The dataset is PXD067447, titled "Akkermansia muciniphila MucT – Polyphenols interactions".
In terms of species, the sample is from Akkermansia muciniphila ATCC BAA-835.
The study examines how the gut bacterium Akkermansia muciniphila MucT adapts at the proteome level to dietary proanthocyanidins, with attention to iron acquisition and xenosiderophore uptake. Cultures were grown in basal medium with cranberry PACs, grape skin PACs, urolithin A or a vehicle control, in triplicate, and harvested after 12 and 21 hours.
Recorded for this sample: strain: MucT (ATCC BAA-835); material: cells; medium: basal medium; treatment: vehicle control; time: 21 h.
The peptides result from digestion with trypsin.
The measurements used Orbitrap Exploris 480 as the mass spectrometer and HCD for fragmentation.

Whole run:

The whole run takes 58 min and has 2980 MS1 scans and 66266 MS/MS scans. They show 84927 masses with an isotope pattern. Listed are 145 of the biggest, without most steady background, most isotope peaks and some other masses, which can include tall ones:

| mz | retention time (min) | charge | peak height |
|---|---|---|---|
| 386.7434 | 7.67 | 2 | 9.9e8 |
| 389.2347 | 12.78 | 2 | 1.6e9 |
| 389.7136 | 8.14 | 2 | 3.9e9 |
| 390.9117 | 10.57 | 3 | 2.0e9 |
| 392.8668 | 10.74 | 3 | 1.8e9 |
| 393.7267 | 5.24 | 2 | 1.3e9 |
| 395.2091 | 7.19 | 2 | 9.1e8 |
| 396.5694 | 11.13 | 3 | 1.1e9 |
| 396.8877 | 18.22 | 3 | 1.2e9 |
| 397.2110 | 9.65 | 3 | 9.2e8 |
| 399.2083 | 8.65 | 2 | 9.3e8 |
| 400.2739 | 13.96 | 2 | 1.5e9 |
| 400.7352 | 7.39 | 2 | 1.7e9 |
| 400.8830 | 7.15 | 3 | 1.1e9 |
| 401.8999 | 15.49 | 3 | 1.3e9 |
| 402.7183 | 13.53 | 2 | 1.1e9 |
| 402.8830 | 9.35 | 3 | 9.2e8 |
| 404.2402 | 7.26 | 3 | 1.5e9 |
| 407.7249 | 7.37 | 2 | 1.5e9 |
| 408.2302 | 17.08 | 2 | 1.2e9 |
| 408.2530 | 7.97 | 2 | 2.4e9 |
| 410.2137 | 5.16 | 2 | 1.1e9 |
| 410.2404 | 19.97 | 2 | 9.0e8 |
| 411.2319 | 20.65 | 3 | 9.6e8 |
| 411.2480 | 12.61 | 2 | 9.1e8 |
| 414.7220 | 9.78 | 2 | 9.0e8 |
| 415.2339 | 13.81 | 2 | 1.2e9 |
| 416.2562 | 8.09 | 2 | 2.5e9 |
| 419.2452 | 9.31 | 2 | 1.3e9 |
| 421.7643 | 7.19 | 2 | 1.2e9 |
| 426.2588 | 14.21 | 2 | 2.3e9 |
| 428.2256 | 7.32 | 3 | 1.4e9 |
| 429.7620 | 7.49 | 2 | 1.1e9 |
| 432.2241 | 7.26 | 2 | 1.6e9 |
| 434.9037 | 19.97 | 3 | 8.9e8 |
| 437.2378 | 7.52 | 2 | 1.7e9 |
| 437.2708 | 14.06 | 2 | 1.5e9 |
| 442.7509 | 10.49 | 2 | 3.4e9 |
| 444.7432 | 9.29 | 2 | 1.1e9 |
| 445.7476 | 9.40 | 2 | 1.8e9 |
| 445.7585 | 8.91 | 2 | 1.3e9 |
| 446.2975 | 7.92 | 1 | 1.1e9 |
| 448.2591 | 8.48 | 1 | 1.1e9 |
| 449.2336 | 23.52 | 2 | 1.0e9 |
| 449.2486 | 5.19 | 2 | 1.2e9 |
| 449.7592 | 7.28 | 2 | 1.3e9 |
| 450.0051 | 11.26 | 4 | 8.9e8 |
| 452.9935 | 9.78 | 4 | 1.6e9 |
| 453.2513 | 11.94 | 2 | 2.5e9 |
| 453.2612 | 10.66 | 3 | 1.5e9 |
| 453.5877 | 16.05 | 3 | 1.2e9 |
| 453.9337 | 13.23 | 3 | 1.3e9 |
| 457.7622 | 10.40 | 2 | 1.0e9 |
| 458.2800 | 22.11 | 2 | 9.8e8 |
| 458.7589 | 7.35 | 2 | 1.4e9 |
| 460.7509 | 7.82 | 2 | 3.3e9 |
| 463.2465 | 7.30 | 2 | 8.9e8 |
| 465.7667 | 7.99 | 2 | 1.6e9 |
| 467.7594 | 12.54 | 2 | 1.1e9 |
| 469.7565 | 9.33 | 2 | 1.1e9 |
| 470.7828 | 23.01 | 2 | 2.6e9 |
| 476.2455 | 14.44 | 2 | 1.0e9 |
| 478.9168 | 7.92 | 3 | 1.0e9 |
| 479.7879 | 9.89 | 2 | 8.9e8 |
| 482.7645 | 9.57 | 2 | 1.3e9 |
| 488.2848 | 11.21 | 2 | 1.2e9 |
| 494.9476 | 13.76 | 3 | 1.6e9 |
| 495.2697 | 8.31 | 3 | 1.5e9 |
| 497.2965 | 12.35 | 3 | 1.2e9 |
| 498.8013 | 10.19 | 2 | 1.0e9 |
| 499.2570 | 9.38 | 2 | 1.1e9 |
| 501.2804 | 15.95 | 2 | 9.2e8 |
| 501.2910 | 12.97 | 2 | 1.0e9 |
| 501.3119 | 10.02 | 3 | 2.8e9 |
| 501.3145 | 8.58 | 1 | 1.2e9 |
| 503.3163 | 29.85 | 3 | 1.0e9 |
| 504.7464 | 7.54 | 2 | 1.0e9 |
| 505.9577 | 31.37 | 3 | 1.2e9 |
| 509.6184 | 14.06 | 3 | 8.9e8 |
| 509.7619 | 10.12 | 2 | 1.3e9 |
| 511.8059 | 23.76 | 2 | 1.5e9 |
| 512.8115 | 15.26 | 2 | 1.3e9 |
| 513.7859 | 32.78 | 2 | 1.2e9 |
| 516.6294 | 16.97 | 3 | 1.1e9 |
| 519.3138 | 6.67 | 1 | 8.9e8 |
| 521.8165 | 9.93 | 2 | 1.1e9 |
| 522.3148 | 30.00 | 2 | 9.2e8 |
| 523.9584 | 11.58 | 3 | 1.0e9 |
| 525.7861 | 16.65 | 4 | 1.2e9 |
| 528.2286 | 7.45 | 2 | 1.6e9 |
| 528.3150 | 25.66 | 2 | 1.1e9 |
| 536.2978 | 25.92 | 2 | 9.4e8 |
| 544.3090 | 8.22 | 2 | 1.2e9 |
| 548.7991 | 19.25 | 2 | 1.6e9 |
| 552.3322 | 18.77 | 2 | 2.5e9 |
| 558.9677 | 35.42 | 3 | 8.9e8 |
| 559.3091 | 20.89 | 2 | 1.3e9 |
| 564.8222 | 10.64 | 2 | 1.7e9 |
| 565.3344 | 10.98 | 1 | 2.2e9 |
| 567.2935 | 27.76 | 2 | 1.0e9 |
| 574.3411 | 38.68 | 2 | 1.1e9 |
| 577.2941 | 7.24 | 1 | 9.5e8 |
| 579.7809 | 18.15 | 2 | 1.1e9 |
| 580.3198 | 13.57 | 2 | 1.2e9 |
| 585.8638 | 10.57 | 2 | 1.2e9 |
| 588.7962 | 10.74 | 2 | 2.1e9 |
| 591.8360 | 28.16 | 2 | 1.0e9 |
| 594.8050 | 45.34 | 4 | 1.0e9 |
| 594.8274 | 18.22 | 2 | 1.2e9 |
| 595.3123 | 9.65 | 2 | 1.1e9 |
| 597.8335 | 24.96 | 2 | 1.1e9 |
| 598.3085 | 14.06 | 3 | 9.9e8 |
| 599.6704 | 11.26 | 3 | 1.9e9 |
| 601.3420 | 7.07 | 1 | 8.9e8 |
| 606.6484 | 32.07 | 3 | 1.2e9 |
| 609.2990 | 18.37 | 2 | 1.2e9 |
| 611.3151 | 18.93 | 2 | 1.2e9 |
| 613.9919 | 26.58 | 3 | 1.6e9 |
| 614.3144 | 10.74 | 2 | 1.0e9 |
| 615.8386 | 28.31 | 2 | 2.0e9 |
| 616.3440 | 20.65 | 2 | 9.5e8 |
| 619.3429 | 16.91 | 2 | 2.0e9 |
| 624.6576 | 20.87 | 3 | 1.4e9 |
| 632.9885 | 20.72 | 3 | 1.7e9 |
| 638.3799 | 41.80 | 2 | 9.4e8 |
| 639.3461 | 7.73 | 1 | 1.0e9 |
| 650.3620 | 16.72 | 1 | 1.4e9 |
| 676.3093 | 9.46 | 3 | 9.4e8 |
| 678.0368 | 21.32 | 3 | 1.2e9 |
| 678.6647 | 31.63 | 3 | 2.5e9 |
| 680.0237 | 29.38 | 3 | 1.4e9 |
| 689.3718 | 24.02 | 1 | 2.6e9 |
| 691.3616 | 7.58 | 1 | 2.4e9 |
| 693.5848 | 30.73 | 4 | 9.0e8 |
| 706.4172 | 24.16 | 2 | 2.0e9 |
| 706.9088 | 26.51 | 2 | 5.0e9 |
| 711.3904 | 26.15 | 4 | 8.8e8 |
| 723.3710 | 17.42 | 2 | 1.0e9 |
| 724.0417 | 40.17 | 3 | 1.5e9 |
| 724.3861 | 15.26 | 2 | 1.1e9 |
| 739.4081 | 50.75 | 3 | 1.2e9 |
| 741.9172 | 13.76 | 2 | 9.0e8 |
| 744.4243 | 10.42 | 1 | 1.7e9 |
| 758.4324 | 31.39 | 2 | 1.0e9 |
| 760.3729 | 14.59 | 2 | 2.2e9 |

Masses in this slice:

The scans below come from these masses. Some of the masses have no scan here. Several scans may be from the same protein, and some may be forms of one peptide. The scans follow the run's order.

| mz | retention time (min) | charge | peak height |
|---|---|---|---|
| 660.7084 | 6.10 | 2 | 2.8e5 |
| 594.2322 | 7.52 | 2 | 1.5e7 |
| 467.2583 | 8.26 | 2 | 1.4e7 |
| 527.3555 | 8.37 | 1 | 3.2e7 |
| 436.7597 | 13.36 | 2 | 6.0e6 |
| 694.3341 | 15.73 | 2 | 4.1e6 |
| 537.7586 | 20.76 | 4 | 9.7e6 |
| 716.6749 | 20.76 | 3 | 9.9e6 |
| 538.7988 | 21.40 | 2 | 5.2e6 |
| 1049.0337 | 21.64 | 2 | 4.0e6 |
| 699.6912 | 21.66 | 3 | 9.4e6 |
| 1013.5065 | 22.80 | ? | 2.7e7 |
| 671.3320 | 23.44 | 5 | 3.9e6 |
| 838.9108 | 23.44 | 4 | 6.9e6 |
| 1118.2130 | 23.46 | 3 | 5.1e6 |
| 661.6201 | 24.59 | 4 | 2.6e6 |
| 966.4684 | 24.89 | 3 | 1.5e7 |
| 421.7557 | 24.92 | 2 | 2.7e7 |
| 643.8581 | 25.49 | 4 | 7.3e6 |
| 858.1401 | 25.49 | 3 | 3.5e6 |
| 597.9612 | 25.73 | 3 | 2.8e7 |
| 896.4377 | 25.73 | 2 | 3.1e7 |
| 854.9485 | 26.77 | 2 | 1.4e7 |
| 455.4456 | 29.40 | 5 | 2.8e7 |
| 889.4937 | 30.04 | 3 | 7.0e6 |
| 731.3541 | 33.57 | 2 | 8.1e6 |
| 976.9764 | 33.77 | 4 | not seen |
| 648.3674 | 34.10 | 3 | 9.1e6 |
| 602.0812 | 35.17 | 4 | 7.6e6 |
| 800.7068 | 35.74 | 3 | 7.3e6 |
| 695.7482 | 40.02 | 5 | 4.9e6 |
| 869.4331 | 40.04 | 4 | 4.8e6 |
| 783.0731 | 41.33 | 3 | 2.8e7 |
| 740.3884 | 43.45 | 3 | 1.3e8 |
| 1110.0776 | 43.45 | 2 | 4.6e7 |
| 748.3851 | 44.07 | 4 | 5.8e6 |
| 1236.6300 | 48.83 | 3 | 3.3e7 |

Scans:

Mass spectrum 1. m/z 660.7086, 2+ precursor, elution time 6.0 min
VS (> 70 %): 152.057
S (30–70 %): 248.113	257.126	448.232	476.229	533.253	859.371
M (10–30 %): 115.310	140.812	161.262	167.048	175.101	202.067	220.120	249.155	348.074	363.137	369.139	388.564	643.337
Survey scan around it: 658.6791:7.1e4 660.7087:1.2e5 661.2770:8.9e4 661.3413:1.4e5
Peak annotations: nothing assigned
Shortlist: unassigned

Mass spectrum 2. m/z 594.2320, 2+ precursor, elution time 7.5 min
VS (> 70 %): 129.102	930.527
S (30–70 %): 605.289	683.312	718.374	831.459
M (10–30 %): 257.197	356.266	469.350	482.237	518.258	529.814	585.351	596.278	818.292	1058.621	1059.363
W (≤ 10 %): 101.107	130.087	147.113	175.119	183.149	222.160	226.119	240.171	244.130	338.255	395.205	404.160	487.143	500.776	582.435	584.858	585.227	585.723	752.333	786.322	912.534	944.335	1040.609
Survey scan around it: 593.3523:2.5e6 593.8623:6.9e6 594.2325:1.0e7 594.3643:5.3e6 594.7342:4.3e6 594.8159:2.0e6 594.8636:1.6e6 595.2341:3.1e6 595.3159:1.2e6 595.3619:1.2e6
Peak annotations: nothing assigned
Shortlist: unidentified
A peptide near this m/z would explain some peaks: KKVILSGGQEK, charge 2, m/z 593.86; its peaks: y1 = 147.113 | b2 = 257.197 | b3 = 356.266 | b4 = 469.350 | y5 = 518.258 | b5 = 582.435 | y6 = 605.289 | y7 = 718.374 | y8 = 831.459 | y9 = 930.527 | b10 = 1040.609 | y10 = 1058.621

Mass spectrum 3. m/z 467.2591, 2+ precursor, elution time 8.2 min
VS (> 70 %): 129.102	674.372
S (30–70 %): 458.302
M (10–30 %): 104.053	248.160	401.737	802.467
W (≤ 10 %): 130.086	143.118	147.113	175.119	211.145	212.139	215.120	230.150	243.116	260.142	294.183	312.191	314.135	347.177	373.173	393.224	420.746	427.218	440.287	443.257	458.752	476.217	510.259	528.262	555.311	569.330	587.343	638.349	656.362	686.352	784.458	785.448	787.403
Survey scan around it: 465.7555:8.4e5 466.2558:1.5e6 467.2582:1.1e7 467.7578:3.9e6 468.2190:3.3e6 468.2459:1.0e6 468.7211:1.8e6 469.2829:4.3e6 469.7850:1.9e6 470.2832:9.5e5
Peak annotations: y1 = 147.113 | y2 = 248.160 | y4 = 458.302 | y5 = 587.343 | y6 = 674.372 | y7 = 802.467 | y7 2+ = 401.737 | b2 = 260.142 | b3 = 347.177 | b4 = 476.217 | b6 = 686.352 | b7 = 787.403 | y1-H2O = 129.102 | y1-NH3 = 130.086 | y2-H2O = 230.150 | y4-H2O = 440.287 | y5-H2O = 569.330 | y6-H2O = 656.362 | y7-H2O = 784.458 | y7-NH3 = 785.448 | y7-NH3 2+ = 393.224 | b2-NH3 = 243.116 | internal PL = 211.145 | internal PLT-H2O = 294.183 | internal PLT = 312.191 | internal SEP = 314.135 | internal SEPL = 427.218 | M immonium = 104.053
Shortlist:
  MKSEPLTK: 99%

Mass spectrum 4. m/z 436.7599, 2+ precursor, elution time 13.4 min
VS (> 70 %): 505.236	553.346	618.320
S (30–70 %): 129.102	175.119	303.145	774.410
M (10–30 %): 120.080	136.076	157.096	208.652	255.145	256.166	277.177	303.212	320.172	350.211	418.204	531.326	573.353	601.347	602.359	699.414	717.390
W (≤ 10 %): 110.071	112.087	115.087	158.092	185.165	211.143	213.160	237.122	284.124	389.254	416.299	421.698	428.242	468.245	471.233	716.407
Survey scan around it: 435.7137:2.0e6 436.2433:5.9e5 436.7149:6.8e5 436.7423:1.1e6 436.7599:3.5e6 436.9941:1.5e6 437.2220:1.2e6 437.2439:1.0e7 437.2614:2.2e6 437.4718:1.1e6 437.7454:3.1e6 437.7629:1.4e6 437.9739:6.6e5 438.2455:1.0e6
Peak annotations: y1 = 175.119 | y5 = 553.346 | y5 2+ = 277.177 | b2 = 320.172 | b5 = 601.347 | y1-NH3 = 158.092 | y2-NH3 = 255.145 | b2-NH3 = 303.145 | b4-NH3 = 471.233 | a5 = 573.353 | precursor-NH3 2+ = 428.242 | R-NH3 immonium = 112.087 | Y immonium = 136.076
Shortlist:
  YRPALPR: 95%
Probable co-eluting peptide: VGVLSGGER, charge 2, m/z 437.24; its peaks: b2 = 157.096 | b3 = 256.166 | y4 = 418.204 | y5 = 505.236 | y6 = 618.320 | y7 = 717.390 | y8 = 774.410

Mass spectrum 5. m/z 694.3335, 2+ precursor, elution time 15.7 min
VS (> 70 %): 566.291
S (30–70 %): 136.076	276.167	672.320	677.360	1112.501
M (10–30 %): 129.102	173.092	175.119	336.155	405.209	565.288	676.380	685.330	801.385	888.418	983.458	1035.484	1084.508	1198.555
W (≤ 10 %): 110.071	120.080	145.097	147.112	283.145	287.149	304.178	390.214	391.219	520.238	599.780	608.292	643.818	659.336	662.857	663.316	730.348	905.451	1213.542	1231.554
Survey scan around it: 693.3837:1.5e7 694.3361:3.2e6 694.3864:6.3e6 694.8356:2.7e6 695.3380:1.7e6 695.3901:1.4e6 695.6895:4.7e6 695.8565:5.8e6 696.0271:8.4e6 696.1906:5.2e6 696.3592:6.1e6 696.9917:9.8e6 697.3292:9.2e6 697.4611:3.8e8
Peak annotations: y1 = 175.119 | y2 = 276.167 | y3 = 405.209 | y4 = 520.238 | y8 = 905.451 | y10 2+ = 608.292 | b2 = 173.092 | b3 = 336.155 | b9 = 983.458 | b10 = 1112.501 | b11 = 1213.542 | y6-NH3 = 730.348 | y7-NH3 = 801.385 | y8-NH3 = 888.418 | y9-NH3 = 1035.484 | y10-NH3 = 1198.555 | y10-NH3 2+ = 599.780 | a2 = 145.097 | a10 = 1084.508 | precursor-H2O 2+ = 685.330 | F immonium = 120.080 | Y immonium = 136.076
Shortlist:
  TAYFSAARDETR: 99%

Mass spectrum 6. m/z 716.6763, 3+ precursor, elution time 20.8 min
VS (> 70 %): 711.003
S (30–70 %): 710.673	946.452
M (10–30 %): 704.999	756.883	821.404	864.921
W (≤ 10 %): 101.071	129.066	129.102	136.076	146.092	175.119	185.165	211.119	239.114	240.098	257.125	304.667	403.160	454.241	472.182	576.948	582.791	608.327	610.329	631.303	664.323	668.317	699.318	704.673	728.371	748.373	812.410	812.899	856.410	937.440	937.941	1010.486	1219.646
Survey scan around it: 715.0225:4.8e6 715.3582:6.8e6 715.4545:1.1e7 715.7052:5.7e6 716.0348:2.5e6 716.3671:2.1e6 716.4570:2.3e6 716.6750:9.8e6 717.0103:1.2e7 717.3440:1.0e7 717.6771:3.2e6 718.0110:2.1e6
Peak annotations: y1 = 175.119 | y4 = 608.327 | y4 2+ = 304.667 | y7 2+ = 454.241 | y9 2+ = 582.791 | y10 2+ = 664.323 | y11 2+ = 728.371 | y12 2+ = 756.883 | y13 2+ = 821.404 | y14 2+ = 864.921 | y14 3+ = 576.948 | y15 2+ = 946.452 | y15 3+ = 631.303 | y16 2+ = 1010.486 | b2 = 257.125 | y12-NH3 2+ = 748.373 | y14-NH3 2+ = 856.410 | y15-H2O 2+ = 937.440 | y15-NH3 2+ = 937.941 | b2-H2O = 239.114 | b2-NH3 = 240.098 | b3-NH3 = 403.160 | a1 = 101.071 | precursor-H2O 3+ = 710.673 | precursor-NH3 3+ = 711.003 | Y immonium = 136.076
Shortlist:
  QQYSEGKYQEALDNYRR: 99%

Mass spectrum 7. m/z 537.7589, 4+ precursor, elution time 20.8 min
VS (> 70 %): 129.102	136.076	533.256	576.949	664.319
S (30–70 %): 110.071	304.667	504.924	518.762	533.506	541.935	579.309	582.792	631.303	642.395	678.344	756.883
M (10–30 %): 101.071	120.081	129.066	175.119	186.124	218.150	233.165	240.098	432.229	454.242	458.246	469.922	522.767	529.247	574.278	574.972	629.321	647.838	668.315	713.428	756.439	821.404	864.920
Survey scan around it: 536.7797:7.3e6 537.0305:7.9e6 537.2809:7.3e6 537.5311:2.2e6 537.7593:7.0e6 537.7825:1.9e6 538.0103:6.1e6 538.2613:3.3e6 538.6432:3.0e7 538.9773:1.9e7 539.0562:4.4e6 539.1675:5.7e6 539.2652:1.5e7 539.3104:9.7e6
Same neutral mass as scan 6, in a different charge state and at about the same time. Shared peaks include scan 6's y7 2+, y9 2+, y10 2+, y12 2+, y13 2+, y14 2+, y14 3+ and y15 3+.
Peak annotations: y1 = 175.119 | y4 2+ = 304.667 | y7 2+ = 454.242 | y8 2+ = 518.762 | y9 2+ = 582.792 | y10 2+ = 664.319 | y12 2+ = 756.883 | y12 3+ = 504.924 | y13 2+ = 821.404 | y14 2+ = 864.920 | y14 3+ = 576.949 | y15 3+ = 631.303 | y9-NH3 2+ = 574.278 | b2-NH3 = 240.098 | a1 = 101.071 | precursor-H2O 4+ = 533.256 | precursor-NH3 4+ = 533.506 | internal GK = 186.124 | Y immonium = 136.076
Shortlist:
  QQYSEGKYQEALDNYRR: 99%

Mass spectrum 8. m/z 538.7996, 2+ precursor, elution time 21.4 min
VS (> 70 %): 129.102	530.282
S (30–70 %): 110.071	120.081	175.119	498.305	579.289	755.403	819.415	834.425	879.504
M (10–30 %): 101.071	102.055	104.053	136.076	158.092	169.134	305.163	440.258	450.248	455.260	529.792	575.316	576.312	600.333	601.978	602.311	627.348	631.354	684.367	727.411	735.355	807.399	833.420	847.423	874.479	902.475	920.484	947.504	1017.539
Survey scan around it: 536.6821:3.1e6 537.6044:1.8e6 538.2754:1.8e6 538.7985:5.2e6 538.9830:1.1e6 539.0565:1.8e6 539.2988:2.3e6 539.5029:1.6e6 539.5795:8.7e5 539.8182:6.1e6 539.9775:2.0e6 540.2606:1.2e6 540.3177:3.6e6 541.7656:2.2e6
Peak annotations: y1 = 175.119 | y4 = 450.248 | y5 = 579.289 | y7 = 807.399 | y8 = 920.484 | b4 = 498.305 | b5 = 627.348 | b6 = 684.367 | b7 = 755.403 | b8 = 902.475 | y1-NH3 = 158.092 | y2-NH3 = 305.163 | a7 = 727.411 | a8 = 874.479 | precursor-H2O 2+ = 529.792 | precursor-NH3 2+ = 530.282 | E immonium = 102.055 | F immonium = 120.081
Shortlist:
  RLLDEGAFR: 99%

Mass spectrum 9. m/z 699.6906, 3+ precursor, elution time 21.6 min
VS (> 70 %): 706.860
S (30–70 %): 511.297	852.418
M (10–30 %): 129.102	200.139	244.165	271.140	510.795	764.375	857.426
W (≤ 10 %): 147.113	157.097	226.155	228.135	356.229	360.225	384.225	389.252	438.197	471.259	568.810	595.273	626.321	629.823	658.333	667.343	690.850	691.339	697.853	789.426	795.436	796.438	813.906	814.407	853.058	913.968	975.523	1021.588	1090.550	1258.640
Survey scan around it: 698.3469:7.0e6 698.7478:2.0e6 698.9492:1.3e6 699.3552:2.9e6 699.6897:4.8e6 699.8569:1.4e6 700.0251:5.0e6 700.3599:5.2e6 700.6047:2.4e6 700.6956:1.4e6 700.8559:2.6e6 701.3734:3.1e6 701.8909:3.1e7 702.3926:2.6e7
Peak annotations: y1 = 147.113 | y4 = 360.225 | y8 = 789.426 | y10 = 975.523 | y11 = 1090.550 | y13 = 1258.640 | y13 2+ = 629.823 | y14 2+ = 658.333 | y15 2+ = 706.860 | y16 2+ = 764.375 | y17 2+ = 813.906 | y18 2+ = 857.426 | y19 2+ = 913.968 | b2 = 157.097 | b3 = 271.140 | b4 = 384.225 | b5 = 471.259 | y2-H2O = 200.139 | y15-H2O 2+ = 697.853 | b7-H2O = 667.343 | a2 = 129.102 | a4 = 356.229 | internal NI = 228.135 | internal PGPAD = 438.197 | y17 2+ iso1 = 814.407
Shortlist:
  GVNISVDPGPADSVSARDAAAK: 99%

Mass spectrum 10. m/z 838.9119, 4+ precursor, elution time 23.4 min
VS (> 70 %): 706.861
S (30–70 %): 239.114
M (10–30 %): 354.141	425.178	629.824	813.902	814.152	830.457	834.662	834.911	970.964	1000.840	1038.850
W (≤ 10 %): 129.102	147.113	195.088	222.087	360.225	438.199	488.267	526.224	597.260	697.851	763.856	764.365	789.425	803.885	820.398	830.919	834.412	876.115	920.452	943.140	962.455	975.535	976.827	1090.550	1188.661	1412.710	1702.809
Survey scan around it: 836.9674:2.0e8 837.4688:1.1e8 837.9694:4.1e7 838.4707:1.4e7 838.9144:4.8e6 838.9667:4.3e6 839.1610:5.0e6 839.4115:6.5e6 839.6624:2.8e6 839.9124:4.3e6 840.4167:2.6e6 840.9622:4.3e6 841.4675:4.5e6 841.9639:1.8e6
Relative to scan 9, this peptide measures about 1255.57 Da heavier. The peaks in common include scan 9's y4, y8, y10, y11, y13 2+, y15 2+, y16 2+ and y17 2+.
Peak annotations: y1 = 147.113 | y4 = 360.225 | y8 = 789.425 | y10 = 975.535 | y10 2+ = 488.267 | y11 = 1090.550 | y13 2+ = 629.824 | y15 = 1412.710 | y15 2+ = 706.861 | y16 2+ = 764.365 | y17 2+ = 813.902 | y29 3+ = 943.140 | y30 3+ = 976.827 | y32 3+ = 1038.850 | b2 = 239.114 | b3 = 354.141 | b4 = 425.178 | b5 = 526.224 | b6 = 597.260 | b15 2+ = 763.856 | b16 2+ = 820.398 | b19 2+ = 970.964 | y1-H2O = 129.102 | y15-H2O 2+ = 697.851 | b19-NH3 2+ = 962.455 | precursor-H2O 4+ = 834.412 | precursor-NH3 4+ = 834.662 | internal PGPAD = 438.199 | precursor-NH3 4+ iso1 = 834.911
Shortlist:
  THDATAMTAAERGVNISVDPGPADSVSARDAAAK: 90%

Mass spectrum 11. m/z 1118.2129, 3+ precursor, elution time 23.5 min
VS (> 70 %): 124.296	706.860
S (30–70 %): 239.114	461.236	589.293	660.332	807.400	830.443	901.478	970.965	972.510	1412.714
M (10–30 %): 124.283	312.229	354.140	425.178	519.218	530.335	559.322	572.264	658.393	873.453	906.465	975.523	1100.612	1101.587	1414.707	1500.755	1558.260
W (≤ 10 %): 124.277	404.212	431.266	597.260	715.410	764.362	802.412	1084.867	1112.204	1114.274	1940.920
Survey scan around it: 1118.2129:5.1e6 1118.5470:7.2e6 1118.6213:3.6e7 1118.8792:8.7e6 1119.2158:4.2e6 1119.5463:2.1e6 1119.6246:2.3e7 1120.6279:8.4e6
Same neutral mass as scan 10, at another charge and at about the same time. Shared peaks include that scan's b2, b3, b4, b6, b19 2+, y10, y15 and y15 2+.
Peak annotations: y10 = 975.523 | y15 = 1412.714 | y15 2+ = 706.860 | b2 = 239.114 | b3 = 354.140 | b4 = 425.178 | b6 = 597.260 | b19 = 1940.920 | b19 2+ = 970.965 | precursor-H2O 3+ = 1112.204
Shortlist:
  THDATAMTAAERGVNISVDPGPADSVSARDAAAK: 60%
  something unlisted: 40%

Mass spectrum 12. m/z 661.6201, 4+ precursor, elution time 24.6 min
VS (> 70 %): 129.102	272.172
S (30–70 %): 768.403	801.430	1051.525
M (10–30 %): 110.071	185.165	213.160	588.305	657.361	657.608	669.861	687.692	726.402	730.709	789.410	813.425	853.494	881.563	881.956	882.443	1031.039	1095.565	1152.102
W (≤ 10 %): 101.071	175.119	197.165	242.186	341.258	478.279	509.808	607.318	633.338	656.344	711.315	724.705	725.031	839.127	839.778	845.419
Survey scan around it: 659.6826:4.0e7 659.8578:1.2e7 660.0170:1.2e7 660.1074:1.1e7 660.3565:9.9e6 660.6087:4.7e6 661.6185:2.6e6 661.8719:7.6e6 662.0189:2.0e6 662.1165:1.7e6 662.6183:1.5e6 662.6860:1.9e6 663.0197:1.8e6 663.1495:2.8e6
Peak annotations: y8 = 853.494 | y12 2+ = 669.861 | y13 2+ = 726.402 | y14 2+ = 813.425 | y15 2+ = 881.956 | y15 3+ = 588.305 | y19 2+ = 1031.039 | y19 3+ = 687.692 | y20 2+ = 1095.565 | y20 3+ = 730.709 | y21 2+ = 1152.102 | y21 3+ = 768.403 | y22 3+ = 801.430 | y23 3+ = 839.127 | b2 = 242.186 | b3 = 341.258 | b10 2+ = 509.808 | precursor-NH3 4+ = 657.361 | internal LV-CO = 185.165 | internal LV = 213.160 | Q immonium = 101.071 | H immonium = 110.071 | precursor-NH3 4+ iso1 = 657.608
Shortlist:
  KLVLEGGAIHC(+71.04)ITQQQPRPGKEGL: 40%
  something unlisted: 60%

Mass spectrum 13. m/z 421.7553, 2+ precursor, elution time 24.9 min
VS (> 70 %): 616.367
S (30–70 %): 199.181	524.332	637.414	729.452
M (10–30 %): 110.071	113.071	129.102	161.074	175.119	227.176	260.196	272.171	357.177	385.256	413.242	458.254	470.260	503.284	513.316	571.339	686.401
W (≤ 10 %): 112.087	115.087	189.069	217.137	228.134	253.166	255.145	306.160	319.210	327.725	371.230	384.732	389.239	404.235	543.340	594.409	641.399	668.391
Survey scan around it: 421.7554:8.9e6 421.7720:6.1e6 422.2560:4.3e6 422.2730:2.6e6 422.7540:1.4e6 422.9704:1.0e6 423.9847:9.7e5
Peak annotations: y1 = 175.119 | y2 = 272.171 | y3 = 385.256 | y5 2+ = 327.725 | b2 = 189.069 | b4 = 458.254 | b5 = 571.339 | b6 = 668.391 | y2-NH3 = 255.145 | y4-NH3 = 524.332 | y5-NH3 = 637.414 | y5-NH3 2+ = 319.210 | y6-NH3 2+ = 384.732 | a2 = 161.074 | a5 = 543.340 | precursor-NH3 2+ = 413.242 | R-NH3 immonium = 112.087
Shortlist:
  GMIRLPR: 95%

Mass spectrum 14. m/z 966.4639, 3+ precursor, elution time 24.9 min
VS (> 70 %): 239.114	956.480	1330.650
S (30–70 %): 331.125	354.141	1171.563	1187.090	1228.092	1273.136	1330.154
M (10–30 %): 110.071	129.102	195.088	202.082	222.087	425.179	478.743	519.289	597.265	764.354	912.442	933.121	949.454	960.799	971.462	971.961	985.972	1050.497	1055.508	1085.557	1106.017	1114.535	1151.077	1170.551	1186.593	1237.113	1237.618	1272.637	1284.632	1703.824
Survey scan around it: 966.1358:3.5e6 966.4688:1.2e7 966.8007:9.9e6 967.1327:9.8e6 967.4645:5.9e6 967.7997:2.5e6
Peak annotations: y5 = 519.289 | y10 = 956.480 | y10 2+ = 478.743 | y22 2+ = 1085.557 | y23 2+ = 1151.077 | y24 2+ = 1186.593 | y25 2+ = 1237.113 | y26 2+ = 1272.637 | y27 2+ = 1330.154 | b2 = 239.114 | b3 = 354.141 | b4 = 425.179 | b6 = 597.265 | b15 2+ = 764.354 | b19 2+ = 971.462 | y25-H2O 2+ = 1228.092 | precursor-NH3 3+ = 960.799 | H immonium = 110.071 | b19 2+ iso1 = 971.961 | y24 2+ iso1 = 1187.090 | y25 2+ iso1 = 1237.618 | y26 2+ iso1 = 1273.136 | y27 2+ iso1 = 1330.650
Shortlist:
  THDATAMTAAERGVN(+0.98)ISVDPGPADSVSAR: 40%
  something unlisted: 60%

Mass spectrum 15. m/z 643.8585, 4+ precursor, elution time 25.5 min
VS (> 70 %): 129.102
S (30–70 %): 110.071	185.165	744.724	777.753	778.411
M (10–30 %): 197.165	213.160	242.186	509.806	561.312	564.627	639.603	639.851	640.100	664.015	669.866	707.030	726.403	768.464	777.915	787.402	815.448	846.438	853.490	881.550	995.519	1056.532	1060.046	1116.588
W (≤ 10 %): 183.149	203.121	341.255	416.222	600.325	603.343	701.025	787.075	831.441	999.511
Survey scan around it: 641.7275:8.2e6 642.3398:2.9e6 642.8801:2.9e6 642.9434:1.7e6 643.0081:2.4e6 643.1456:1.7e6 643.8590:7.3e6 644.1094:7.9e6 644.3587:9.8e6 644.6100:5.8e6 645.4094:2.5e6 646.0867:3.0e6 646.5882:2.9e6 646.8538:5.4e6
Peak annotations: y8 = 853.490 | y12 2+ = 669.866 | y13 2+ = 726.403 | y14 2+ = 777.915 | y15 2+ = 846.438 | y15 3+ = 564.627 | y19 2+ = 995.519 | y19 3+ = 664.015 | y20 2+ = 1060.046 | y20 3+ = 707.030 | y21 2+ = 1116.588 | y21 3+ = 744.724 | y22 3+ = 777.753 | y23 3+ = 815.448 | b2 = 242.186 | b3 = 341.255 | b8 = 768.464 | b9 = 881.550 | b10 2+ = 509.806 | b11 2+ = 561.312 | precursor-NH3 4+ = 639.603 | internal LV-CO = 185.165 | internal LV = 213.160 | H immonium = 110.071 | precursor-NH3 4+ iso1 = 639.851 | precursor-NH3 4+ iso2 = 640.100 | y14 2+ iso1 = 778.411
Shortlist:
  KLVLEGGAIHCITQQQPRPGKEGL: 99%

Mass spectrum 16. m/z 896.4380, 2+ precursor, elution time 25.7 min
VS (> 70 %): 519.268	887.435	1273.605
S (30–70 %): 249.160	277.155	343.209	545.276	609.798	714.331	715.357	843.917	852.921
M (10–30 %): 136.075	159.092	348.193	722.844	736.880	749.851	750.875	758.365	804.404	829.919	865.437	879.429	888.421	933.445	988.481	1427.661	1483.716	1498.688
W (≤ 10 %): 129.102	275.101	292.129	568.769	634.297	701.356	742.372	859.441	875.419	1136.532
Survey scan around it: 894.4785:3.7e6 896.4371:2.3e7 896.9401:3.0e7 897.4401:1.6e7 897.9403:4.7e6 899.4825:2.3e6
Peak annotations: y2 = 292.129 | y4 = 519.268 | y5 = 634.297 | y7 = 804.404 | y8 = 933.445 | y9 2+ = 545.276 | y10 2+ = 609.798 | y12 2+ = 722.844 | y13 2+ = 758.365 | b2 = 277.155 | b3 = 348.193 | b7 = 859.441 | b8 = 988.481 | b11 = 1273.605 | b12 2+ = 715.357 | b13 2+ = 750.875 | b14 2+ = 843.917 | y12-NH3 = 1427.661 | y12-NH3 2+ = 714.331 | y13-NH3 = 1498.688 | y13-NH3 2+ = 749.851 | b13-NH3 = 1483.716 | b13-NH3 2+ = 742.372 | a2 = 249.160 | precursor-H2O 2+ = 887.435 | Y immonium = 136.075 | W immonium = 159.092
Shortlist:
  YLAPEEREAVDRAWS: 99%

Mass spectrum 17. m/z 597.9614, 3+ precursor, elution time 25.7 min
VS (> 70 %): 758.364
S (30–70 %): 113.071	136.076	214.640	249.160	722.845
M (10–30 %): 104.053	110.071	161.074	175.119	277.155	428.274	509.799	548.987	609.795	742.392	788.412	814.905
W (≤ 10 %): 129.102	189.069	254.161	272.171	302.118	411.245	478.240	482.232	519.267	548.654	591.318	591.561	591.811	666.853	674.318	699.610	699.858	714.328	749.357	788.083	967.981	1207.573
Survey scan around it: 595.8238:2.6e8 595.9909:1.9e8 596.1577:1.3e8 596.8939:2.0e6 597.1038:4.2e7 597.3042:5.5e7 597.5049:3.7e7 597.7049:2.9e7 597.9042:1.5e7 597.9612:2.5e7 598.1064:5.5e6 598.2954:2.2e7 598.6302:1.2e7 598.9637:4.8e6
Same neutral mass as scan 16, at another charge and at about the same time. Recurring here: scan 16's b2, y4, y10 2+, y12 2+ and y13 2+.
Peak annotations: y4 = 519.267 | y10 2+ = 609.795 | y11 2+ = 674.318 | y12 2+ = 722.845 | y12 3+ = 482.232 | y13 2+ = 758.364 | y14 2+ = 814.905 | b2 = 277.155 | y12-NH3 2+ = 714.328 | y13-H2O 2+ = 749.357 | a2 = 249.160 | Y immonium = 136.076
Shortlist:
  YLAPEEREAVDRAWS: 90%

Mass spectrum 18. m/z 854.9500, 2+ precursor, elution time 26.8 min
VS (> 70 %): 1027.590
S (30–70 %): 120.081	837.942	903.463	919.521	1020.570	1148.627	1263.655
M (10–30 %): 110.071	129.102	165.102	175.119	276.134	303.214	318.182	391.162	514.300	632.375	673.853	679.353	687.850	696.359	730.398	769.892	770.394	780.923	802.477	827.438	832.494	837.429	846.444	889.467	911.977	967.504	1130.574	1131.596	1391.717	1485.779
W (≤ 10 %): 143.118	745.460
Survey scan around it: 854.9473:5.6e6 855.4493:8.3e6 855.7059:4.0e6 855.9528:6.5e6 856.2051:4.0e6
Peak annotations: y1 = 175.119 | y2 = 303.214 | y5 = 632.375 | y6 = 745.460 | y7 = 832.494 | y8 = 919.521 | y9 = 1020.570 | y10 = 1148.627 | y11 = 1263.655 | y12 = 1391.717 | y12 2+ = 696.359 | y13 2+ = 769.892 | b3 = 318.182 | y10-NH3 = 1131.596 | y12-NH3 2+ = 687.850 | a2 = 143.118 | internal FQ = 276.134 | internal FQD = 391.162 | F immonium = 120.081 | y13 2+ iso1 = 770.394
Shortlist:
  GLFQDQTSSLSEIKR: 99%

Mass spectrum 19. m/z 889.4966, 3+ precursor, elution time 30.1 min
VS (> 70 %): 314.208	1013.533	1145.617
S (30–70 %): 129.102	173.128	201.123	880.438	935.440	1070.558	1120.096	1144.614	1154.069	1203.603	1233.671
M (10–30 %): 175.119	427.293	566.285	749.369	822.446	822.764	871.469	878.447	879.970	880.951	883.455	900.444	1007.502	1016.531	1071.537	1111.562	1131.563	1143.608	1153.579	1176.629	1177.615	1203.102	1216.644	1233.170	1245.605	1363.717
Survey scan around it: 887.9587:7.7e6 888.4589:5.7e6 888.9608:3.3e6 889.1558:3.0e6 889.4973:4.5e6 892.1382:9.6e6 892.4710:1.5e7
Peak annotations: y1 = 175.119 | y6 = 749.369 | y7 = 935.440 | y9 = 1131.563 | y9 2+ = 566.285 | y10 = 1245.605 | y18 2+ = 1013.533 | y19 2+ = 1070.558 | y20 2+ = 1120.096 | y21 2+ = 1176.629 | y22 2+ = 1233.170 | y22 3+ = 822.446 | b2 = 201.123 | b3 = 314.208 | b4 = 427.293 | y15-NH3 2+ = 878.447 | a2 = 173.128 | y22 2+ iso1 = 1233.671
Shortlist:
  TVLIVNPGVKVNSVNPVWKEGMER as its M+1 isotope: 90%

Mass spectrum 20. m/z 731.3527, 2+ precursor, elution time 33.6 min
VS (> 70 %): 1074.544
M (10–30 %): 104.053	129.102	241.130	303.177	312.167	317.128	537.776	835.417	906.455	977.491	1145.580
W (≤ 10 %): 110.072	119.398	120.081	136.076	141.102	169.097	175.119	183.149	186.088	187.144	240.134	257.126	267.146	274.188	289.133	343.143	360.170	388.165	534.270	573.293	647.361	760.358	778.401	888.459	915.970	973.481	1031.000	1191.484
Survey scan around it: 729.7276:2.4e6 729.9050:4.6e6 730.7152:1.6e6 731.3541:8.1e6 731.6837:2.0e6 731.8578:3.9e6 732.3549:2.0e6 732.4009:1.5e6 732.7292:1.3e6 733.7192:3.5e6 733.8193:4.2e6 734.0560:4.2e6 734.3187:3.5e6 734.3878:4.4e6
Peak annotations: y1 = 175.119 | y2 = 274.188 | y4 = 534.270 | y5 = 647.361 | y6 = 778.401 | y7 = 835.417 | y8 = 906.455 | y9 = 977.491 | y10 = 1074.544 | y10 2+ = 537.776 | y11 = 1145.580 | y11 2+ = 573.293 | b3 = 186.088 | b4 = 317.128 | b5 = 388.165 | a4 = 289.133 | a5 = 360.170 | internal AP-CO = 141.102 | internal AP = 169.097 | internal APA = 240.134 | M immonium = 104.053
Shortlist:
  AGGMAPAAGMLMEVR: 99%

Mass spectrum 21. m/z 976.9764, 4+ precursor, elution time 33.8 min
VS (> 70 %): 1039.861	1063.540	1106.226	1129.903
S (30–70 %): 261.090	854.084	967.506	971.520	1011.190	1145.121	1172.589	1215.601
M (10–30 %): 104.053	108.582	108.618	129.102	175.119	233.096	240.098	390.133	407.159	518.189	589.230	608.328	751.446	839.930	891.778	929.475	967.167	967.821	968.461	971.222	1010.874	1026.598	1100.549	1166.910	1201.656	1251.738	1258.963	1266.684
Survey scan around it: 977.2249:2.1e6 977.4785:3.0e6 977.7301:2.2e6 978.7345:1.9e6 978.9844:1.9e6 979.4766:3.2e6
Peak annotations: y1 = 175.119 | y4 = 608.328 | y21 3+ = 854.084 | y22 3+ = 891.778 | y23 3+ = 929.475 | y24 3+ = 967.167 | y26 3+ = 1039.861 | y27 3+ = 1063.540 | y28 3+ = 1106.226 | y29 3+ = 1129.903 | y30 3+ = 1172.589 | y31 3+ = 1215.601 | b2 = 261.090 | b3 = 390.133 | b4 = 518.189 | b5 = 589.230 | a2 = 233.096 | M immonium = 104.053 | y24 3+ iso1 = 967.506
Shortlist:
  MEEQAQASMLLLGQARQQYSEGKYQEALDNYRR: 90%

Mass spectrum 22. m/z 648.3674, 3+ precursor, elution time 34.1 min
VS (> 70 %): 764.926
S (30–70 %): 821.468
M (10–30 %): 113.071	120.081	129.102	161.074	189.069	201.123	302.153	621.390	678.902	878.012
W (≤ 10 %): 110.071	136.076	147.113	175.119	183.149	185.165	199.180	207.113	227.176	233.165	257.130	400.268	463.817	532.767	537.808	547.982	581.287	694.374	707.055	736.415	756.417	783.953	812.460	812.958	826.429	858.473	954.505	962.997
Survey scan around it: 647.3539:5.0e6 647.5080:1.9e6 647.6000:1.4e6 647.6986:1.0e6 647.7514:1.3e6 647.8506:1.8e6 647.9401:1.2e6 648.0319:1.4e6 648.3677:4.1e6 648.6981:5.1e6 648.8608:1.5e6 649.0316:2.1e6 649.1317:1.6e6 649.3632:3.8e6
Peak annotations: y1 = 175.119 | y8 2+ = 463.817 | y11 2+ = 621.390 | y12 2+ = 678.902 | y13 2+ = 736.415 | y14 2+ = 764.926 | y15 2+ = 821.468 | y15 3+ = 547.982 | y16 2+ = 878.012 | b2 = 189.069 | b3 = 302.153 | y14-NH3 2+ = 756.417 | y15-H2O 2+ = 812.460 | y15-NH3 2+ = 812.958 | a2 = 161.074 | internal LL-CO = 199.180 | internal SL = 201.123 | internal LL = 227.176
Shortlist:
  GMLLGDDSLDRLKLGIAR: 90%

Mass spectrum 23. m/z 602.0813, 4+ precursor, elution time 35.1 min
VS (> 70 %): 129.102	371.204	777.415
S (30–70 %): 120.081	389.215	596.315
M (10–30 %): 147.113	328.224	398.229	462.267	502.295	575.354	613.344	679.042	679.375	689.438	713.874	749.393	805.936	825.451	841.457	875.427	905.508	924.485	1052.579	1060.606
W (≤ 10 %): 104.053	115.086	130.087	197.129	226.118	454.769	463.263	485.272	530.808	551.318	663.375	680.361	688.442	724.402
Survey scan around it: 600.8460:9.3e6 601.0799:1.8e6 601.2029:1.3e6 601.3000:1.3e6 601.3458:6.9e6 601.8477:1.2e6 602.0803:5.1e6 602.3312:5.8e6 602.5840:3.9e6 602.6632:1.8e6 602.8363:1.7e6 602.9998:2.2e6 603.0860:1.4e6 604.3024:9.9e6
Peak annotations: y1 = 147.113 | y5 = 551.318 | y6 = 680.361 | y7 = 777.415 | y7 2+ = 389.215 | y8 = 924.485 | y9 = 1052.579 | y13 2+ = 713.874 | y14 2+ = 749.393 | y15 2+ = 805.936 | y16 2+ = 841.457 | y17 2+ = 905.508 | y19 3+ = 679.042 | b3 = 371.204 | b5 = 596.315 | b7 2+ = 398.229 | b8 2+ = 454.769 | y1-H2O = 129.102 | y1-NH3 = 130.087 | b2-NH3 2+ = 120.081 | b4-NH3 2+ = 226.118 | M immonium = 104.053 | y19 3+ iso1 = 679.375
Shortlist:
  RVDPQKALASMGVKFPEGSFIK: 99%

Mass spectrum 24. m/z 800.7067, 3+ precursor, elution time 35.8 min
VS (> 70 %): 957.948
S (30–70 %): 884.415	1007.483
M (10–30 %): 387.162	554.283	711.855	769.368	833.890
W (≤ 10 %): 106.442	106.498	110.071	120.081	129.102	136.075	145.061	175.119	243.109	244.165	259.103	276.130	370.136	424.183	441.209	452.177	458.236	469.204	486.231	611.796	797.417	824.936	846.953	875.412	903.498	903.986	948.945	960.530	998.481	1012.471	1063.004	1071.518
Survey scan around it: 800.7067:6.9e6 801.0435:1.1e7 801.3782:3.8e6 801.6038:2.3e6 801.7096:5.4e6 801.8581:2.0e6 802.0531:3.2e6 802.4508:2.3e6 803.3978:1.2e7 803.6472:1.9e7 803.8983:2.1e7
Peak annotations: y1 = 175.119 | y10 2+ = 554.283 | y11 2+ = 611.796 | y13 2+ = 711.855 | y14 2+ = 769.368 | y15 2+ = 833.890 | y16 2+ = 884.415 | y17 2+ = 957.948 | y18 2+ = 1007.483 | y19 2+ = 1071.518 | b2 = 145.061 | b3 = 259.103 | b4 = 387.162 | b5 = 486.231 | y16-H2O 2+ = 875.412 | y17-H2O 2+ = 948.945 | y18-H2O 2+ = 998.481 | y19-NH3 2+ = 1063.004 | b4-NH3 = 370.136 | b5-NH3 = 469.204 | a5 = 458.236 | internal NQ = 243.109 | F immonium = 120.081
Shortlist:
  SGNQVFTEDSIDSMIERGTSAR: 99%

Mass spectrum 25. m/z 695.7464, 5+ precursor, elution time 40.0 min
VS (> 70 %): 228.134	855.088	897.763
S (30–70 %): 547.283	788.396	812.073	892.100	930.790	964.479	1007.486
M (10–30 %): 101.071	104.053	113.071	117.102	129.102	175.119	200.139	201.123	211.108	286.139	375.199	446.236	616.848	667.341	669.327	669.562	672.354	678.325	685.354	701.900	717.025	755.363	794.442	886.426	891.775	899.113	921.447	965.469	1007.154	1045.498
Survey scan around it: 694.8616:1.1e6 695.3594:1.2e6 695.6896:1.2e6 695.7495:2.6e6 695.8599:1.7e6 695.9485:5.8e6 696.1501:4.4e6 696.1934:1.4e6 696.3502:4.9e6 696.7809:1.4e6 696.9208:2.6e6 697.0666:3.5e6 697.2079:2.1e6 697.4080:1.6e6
Peak annotations: y1 = 175.119 | y3 = 375.199 | y4 = 446.236 | y5 = 547.283 | y6 = 678.325 | y9 = 921.447 | y19 3+ = 717.025 | y20 3+ = 755.363 | y21 3+ = 788.396 | y22 3+ = 812.073 | y23 3+ = 855.088 | y24 3+ = 897.763 | y25 3+ = 930.790 | y26 3+ = 964.479 | y28 3+ = 1007.154 | y29 3+ = 1045.498 | b2 = 228.134 | b7 = 685.354 | b2-NH3 = 211.108 | b7-H2O = 667.341 | a2 = 200.139 | internal TV = 201.123 | internal LDG = 286.139 | Q immonium = 101.071 | M immonium = 104.053 | y28 3+ iso1 = 1007.486
Shortlist:
  VQLDGATVQEAVDYLRSQARTHDATAMTAAER: 99%

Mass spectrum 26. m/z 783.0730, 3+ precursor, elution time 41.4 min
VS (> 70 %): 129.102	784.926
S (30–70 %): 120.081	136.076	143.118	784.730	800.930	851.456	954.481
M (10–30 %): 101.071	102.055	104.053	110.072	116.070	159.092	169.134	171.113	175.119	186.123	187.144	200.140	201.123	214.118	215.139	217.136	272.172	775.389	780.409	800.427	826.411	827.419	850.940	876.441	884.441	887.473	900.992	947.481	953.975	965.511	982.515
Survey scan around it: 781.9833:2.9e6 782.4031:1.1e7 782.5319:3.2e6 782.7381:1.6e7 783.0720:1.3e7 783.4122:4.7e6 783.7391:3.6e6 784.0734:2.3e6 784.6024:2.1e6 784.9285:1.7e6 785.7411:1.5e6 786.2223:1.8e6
Peak annotations: nothing assigned
Shortlist: no reliable match

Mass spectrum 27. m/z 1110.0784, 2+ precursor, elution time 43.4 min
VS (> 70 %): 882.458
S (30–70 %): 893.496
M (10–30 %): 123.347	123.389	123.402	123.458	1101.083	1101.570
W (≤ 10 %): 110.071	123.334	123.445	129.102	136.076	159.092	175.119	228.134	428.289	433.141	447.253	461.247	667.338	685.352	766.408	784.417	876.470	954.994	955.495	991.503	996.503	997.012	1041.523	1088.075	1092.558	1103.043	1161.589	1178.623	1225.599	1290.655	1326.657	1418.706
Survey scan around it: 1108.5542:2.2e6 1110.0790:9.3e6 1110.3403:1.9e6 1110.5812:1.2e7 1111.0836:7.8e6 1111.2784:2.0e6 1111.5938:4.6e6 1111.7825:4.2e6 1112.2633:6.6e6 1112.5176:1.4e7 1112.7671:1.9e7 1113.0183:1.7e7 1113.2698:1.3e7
Against scan 25, this peptide measures about 1255.55 Da lighter. The peaks in common include that scan's b2, b7 and y1.
Peak annotations: y1 = 175.119 | y4 = 461.247 | y7 = 893.496 | y10 = 1178.623 | y16 2+ = 882.458 | y18 2+ = 996.503 | b2 = 228.134 | b7 = 685.352 | b8 = 784.417 | b10 = 1041.523 | b13 = 1326.657 | y7-NH3 = 876.470 | y8-NH3 = 991.503 | y10-NH3 = 1161.589 | y11-NH3 = 1290.655 | y12-NH3 = 1418.706 | b7-H2O = 667.338 | b8-H2O = 766.408 | precursor-NH3 2+ = 1101.570 | Y immonium = 136.076 | y18 2+ iso1 = 997.012
Shortlist:
  VQLDGATVQEAVDYLRSQAR: 90%

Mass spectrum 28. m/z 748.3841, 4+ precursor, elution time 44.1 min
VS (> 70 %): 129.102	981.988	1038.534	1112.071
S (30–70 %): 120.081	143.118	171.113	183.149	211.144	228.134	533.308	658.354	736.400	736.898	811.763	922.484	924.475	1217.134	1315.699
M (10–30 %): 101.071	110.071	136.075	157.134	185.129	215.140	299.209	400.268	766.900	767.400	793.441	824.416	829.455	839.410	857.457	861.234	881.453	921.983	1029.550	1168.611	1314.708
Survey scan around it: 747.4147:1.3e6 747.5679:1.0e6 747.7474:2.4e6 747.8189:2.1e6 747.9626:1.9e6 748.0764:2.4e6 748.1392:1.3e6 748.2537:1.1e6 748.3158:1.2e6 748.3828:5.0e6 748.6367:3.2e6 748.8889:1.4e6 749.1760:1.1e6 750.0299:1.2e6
Peak annotations: y12 2+ = 766.900 | y13 2+ = 824.416 | y15 2+ = 924.475 | y16 2+ = 981.988 | y17 2+ = 1038.534 | y18 2+ = 1112.071 | y19 2+ = 1168.611 | y20 2+ = 1217.134 | y20 3+ = 811.763 | b2 = 171.113 | b3 = 228.134 | b8 = 767.400 | a2 = 143.118 | internal PL-CO = 183.149 | internal PL = 211.144 | Q immonium = 101.071 | H immonium = 110.071 | F immonium = 120.081 | Y immonium = 136.075
Shortlist:
  VAGVDDPLFLDSLDIYRTSFPVHEQR as its M+1 isotope: 90%

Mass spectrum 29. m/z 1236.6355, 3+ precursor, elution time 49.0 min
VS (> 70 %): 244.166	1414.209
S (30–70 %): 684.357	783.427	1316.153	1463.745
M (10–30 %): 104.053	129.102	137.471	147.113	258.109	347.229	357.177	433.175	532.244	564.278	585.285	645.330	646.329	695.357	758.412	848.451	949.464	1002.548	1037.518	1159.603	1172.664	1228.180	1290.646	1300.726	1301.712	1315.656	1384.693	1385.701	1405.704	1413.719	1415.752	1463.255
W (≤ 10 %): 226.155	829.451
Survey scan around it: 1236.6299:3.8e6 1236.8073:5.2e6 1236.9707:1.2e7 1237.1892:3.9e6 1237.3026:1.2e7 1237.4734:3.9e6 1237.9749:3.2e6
Peak annotations: y4 = 564.278 | y8 = 1037.518 | y11 = 1384.693 | y22 2+ = 1315.656 | y24 2+ = 1413.719 | y25 2+ = 1463.255 | b3 = 258.109 | b4 = 357.177 | b6 = 585.285 | b7 = 684.357 | b8 = 783.427 | b27-H2O 2+ = 1463.745 | internal PVPSWQ = 695.357 | y22 2+ iso1 = 1316.153 | y11 iso1 = 1385.701
Shortlist:
  AGEVLDVVVPVPSWQFTNSAVQPLHSWSIPEYR: 90%
Probable co-eluting peptide: ATMEVILATKIEGLGAEADLVTVK, charge 2, m/z 1236.69; its peaks: y1 = 147.113 | y3 = 347.229 | b4 = 433.175 | b5 = 532.244 | b6 = 645.330 | b7 = 758.412 | b8 = 829.451 | y10 = 1002.548 | b12 = 1300.726

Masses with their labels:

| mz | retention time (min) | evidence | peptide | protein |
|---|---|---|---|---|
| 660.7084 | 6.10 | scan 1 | unassigned | - |
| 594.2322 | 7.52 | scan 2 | unassigned | - |
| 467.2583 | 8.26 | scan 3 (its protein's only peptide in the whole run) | MKSEPLTK | GCN5-related N-acetyltransferase (B2URL1) (rests on one peptide) |
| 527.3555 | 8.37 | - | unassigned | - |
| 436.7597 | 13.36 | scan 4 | YRPALPR | Type-4 uracil-DNA glycosylase (B2UP19) |
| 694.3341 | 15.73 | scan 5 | TAYFSAARDETR | Type II and III secretion system protein (B2UM14) |
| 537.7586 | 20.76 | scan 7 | QQYSEGKYQEALDNYRR | Type II and III secretion system protein (B2UM14) |
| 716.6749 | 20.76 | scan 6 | QQYSEGKYQEALDNYRR | Type II and III secretion system protein (B2UM14) |
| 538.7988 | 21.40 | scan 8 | RLLDEGAFR | Zinc/iron-chelating domain-containing protein (A0AAX0WQK2) |
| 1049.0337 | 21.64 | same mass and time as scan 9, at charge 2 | GVNISVDPGPADSVSARDAAAK | Type II and III secretion system protein (B2UM14) |
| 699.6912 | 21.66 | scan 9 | GVNISVDPGPADSVSARDAAAK | Type II and III secretion system protein (B2UM14) |
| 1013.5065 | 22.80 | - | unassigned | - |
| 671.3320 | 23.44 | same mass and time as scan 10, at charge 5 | THDATAMTAAERGVNISVDPGPADSVSARDAAAK | Type II and III secretion system protein (B2UM14) |
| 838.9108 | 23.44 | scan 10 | THDATAMTAAERGVNISVDPGPADSVSARDAAAK | Type II and III secretion system protein (B2UM14) |
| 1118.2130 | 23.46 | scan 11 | THDATAMTAAERGVNISVDPGPADSVSARDAAAK (uncertain) | Type II and III secretion system protein (B2UM14), if the peptide is right |
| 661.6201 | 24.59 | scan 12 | KLVLEGGAIHC(+71.04)ITQQQPRPGKEGL (only a guess) | Agmatine deiminase (B2ULR8), if the peptide is right |
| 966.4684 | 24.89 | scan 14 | THDATAMTAAERGVN(+0.98)ISVDPGPADSVSAR (only a guess) | Type II and III secretion system protein (B2UM14), if the peptide is right |
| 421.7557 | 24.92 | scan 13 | GMIRLPR | Type II and III secretion system protein (B2UM14) |
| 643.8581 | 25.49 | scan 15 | KLVLEGGAIHCITQQQPRPGKEGL | Agmatine deiminase (B2ULR8) |
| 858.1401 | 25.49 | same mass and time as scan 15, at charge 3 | KLVLEGGAIHCITQQQPRPGKEGL | Agmatine deiminase (B2ULR8) |
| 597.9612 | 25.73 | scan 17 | YLAPEEREAVDRAWS | Uncharacterized protein (B2URL2) |
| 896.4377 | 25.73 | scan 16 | YLAPEEREAVDRAWS | Uncharacterized protein (B2URL2) |
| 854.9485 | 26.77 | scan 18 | GLFQDQTSSLSEIKR | Uncharacterized protein (B2URL2) |
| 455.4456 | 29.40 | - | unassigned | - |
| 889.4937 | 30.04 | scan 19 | TVLIVNPGVKVNSVNPVWKEGMER as its M+1 isotope | Alpha-glucosidase (B2UN73) |
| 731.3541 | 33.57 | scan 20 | AGGMAPAAGMLMEVR | Zinc/iron-chelating domain-containing protein (A0AAX0WQK2) |
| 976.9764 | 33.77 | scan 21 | MEEQAQASMLLLGQARQQYSEGKYQEALDNYRR | Type II and III secretion system protein (B2UM14) |
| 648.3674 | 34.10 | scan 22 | GMLLGDDSLDRLKLGIAR | Ankyrin (B2ULI2) |
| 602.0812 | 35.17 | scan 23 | RVDPQKALASMGVKFPEGSFIK | Type II and III secretion system protein (B2UM14) |
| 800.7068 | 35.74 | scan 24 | SGNQVFTEDSIDSMIERGTSAR | Type II and III secretion system protein (B2UM14) |
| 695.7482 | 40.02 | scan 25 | VQLDGATVQEAVDYLRSQARTHDATAMTAAER | Type II and III secretion system protein (B2UM14) |
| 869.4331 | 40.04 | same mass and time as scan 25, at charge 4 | VQLDGATVQEAVDYLRSQARTHDATAMTAAER | Type II and III secretion system protein (B2UM14) |
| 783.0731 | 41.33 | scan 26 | unassigned | - |
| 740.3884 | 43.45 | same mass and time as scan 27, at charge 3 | VQLDGATVQEAVDYLRSQAR | Type II and III secretion system protein (B2UM14) |
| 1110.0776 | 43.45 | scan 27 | VQLDGATVQEAVDYLRSQAR | Type II and III secretion system protein (B2UM14) |
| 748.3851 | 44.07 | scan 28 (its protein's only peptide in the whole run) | VAGVDDPLFLDSLDIYRTSFPVHEQR as its M+1 isotope | GCN5-related N-acetyltransferase (B2URL1) (rests on one peptide) |
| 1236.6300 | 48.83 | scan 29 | AGEVLDVVVPVPSWQFTNSAVQPLHSWSIPEYR | Uncharacterized protein (B2URL2) |

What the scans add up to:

- Scans 3 and 28: 2 peptides of GCN5-related N-acetyltransferase (Amuc_1271, B2URL1). These scans cover residues 1-8 and 11-36 of its 181 residues.
- Scans 5, 6, 7, 9, 10, 13, 21, 23, 24, 25 and 27: 10 peptides of Type II and III secretion system protein (Amuc_1638, B2UM14). These scans cover residues 37-69, 204-215, 258-318, 404-425 and 530-551 of its 833 residues. Scans 11 and 14 may belong here too.
- Scans 8 and 20: 2 peptides of Zinc/iron-chelating domain-containing protein (CXT95_04555, A0AAX0WQK2). These scans cover residues 11-34 of its 166 residues.
- Scans 16, 17, 18 and 29: 3 peptides of Uncharacterized protein (Amuc_1272, B2URL2). These scans cover residues 2-16, 222-254 and 264-278 of its 278 residues.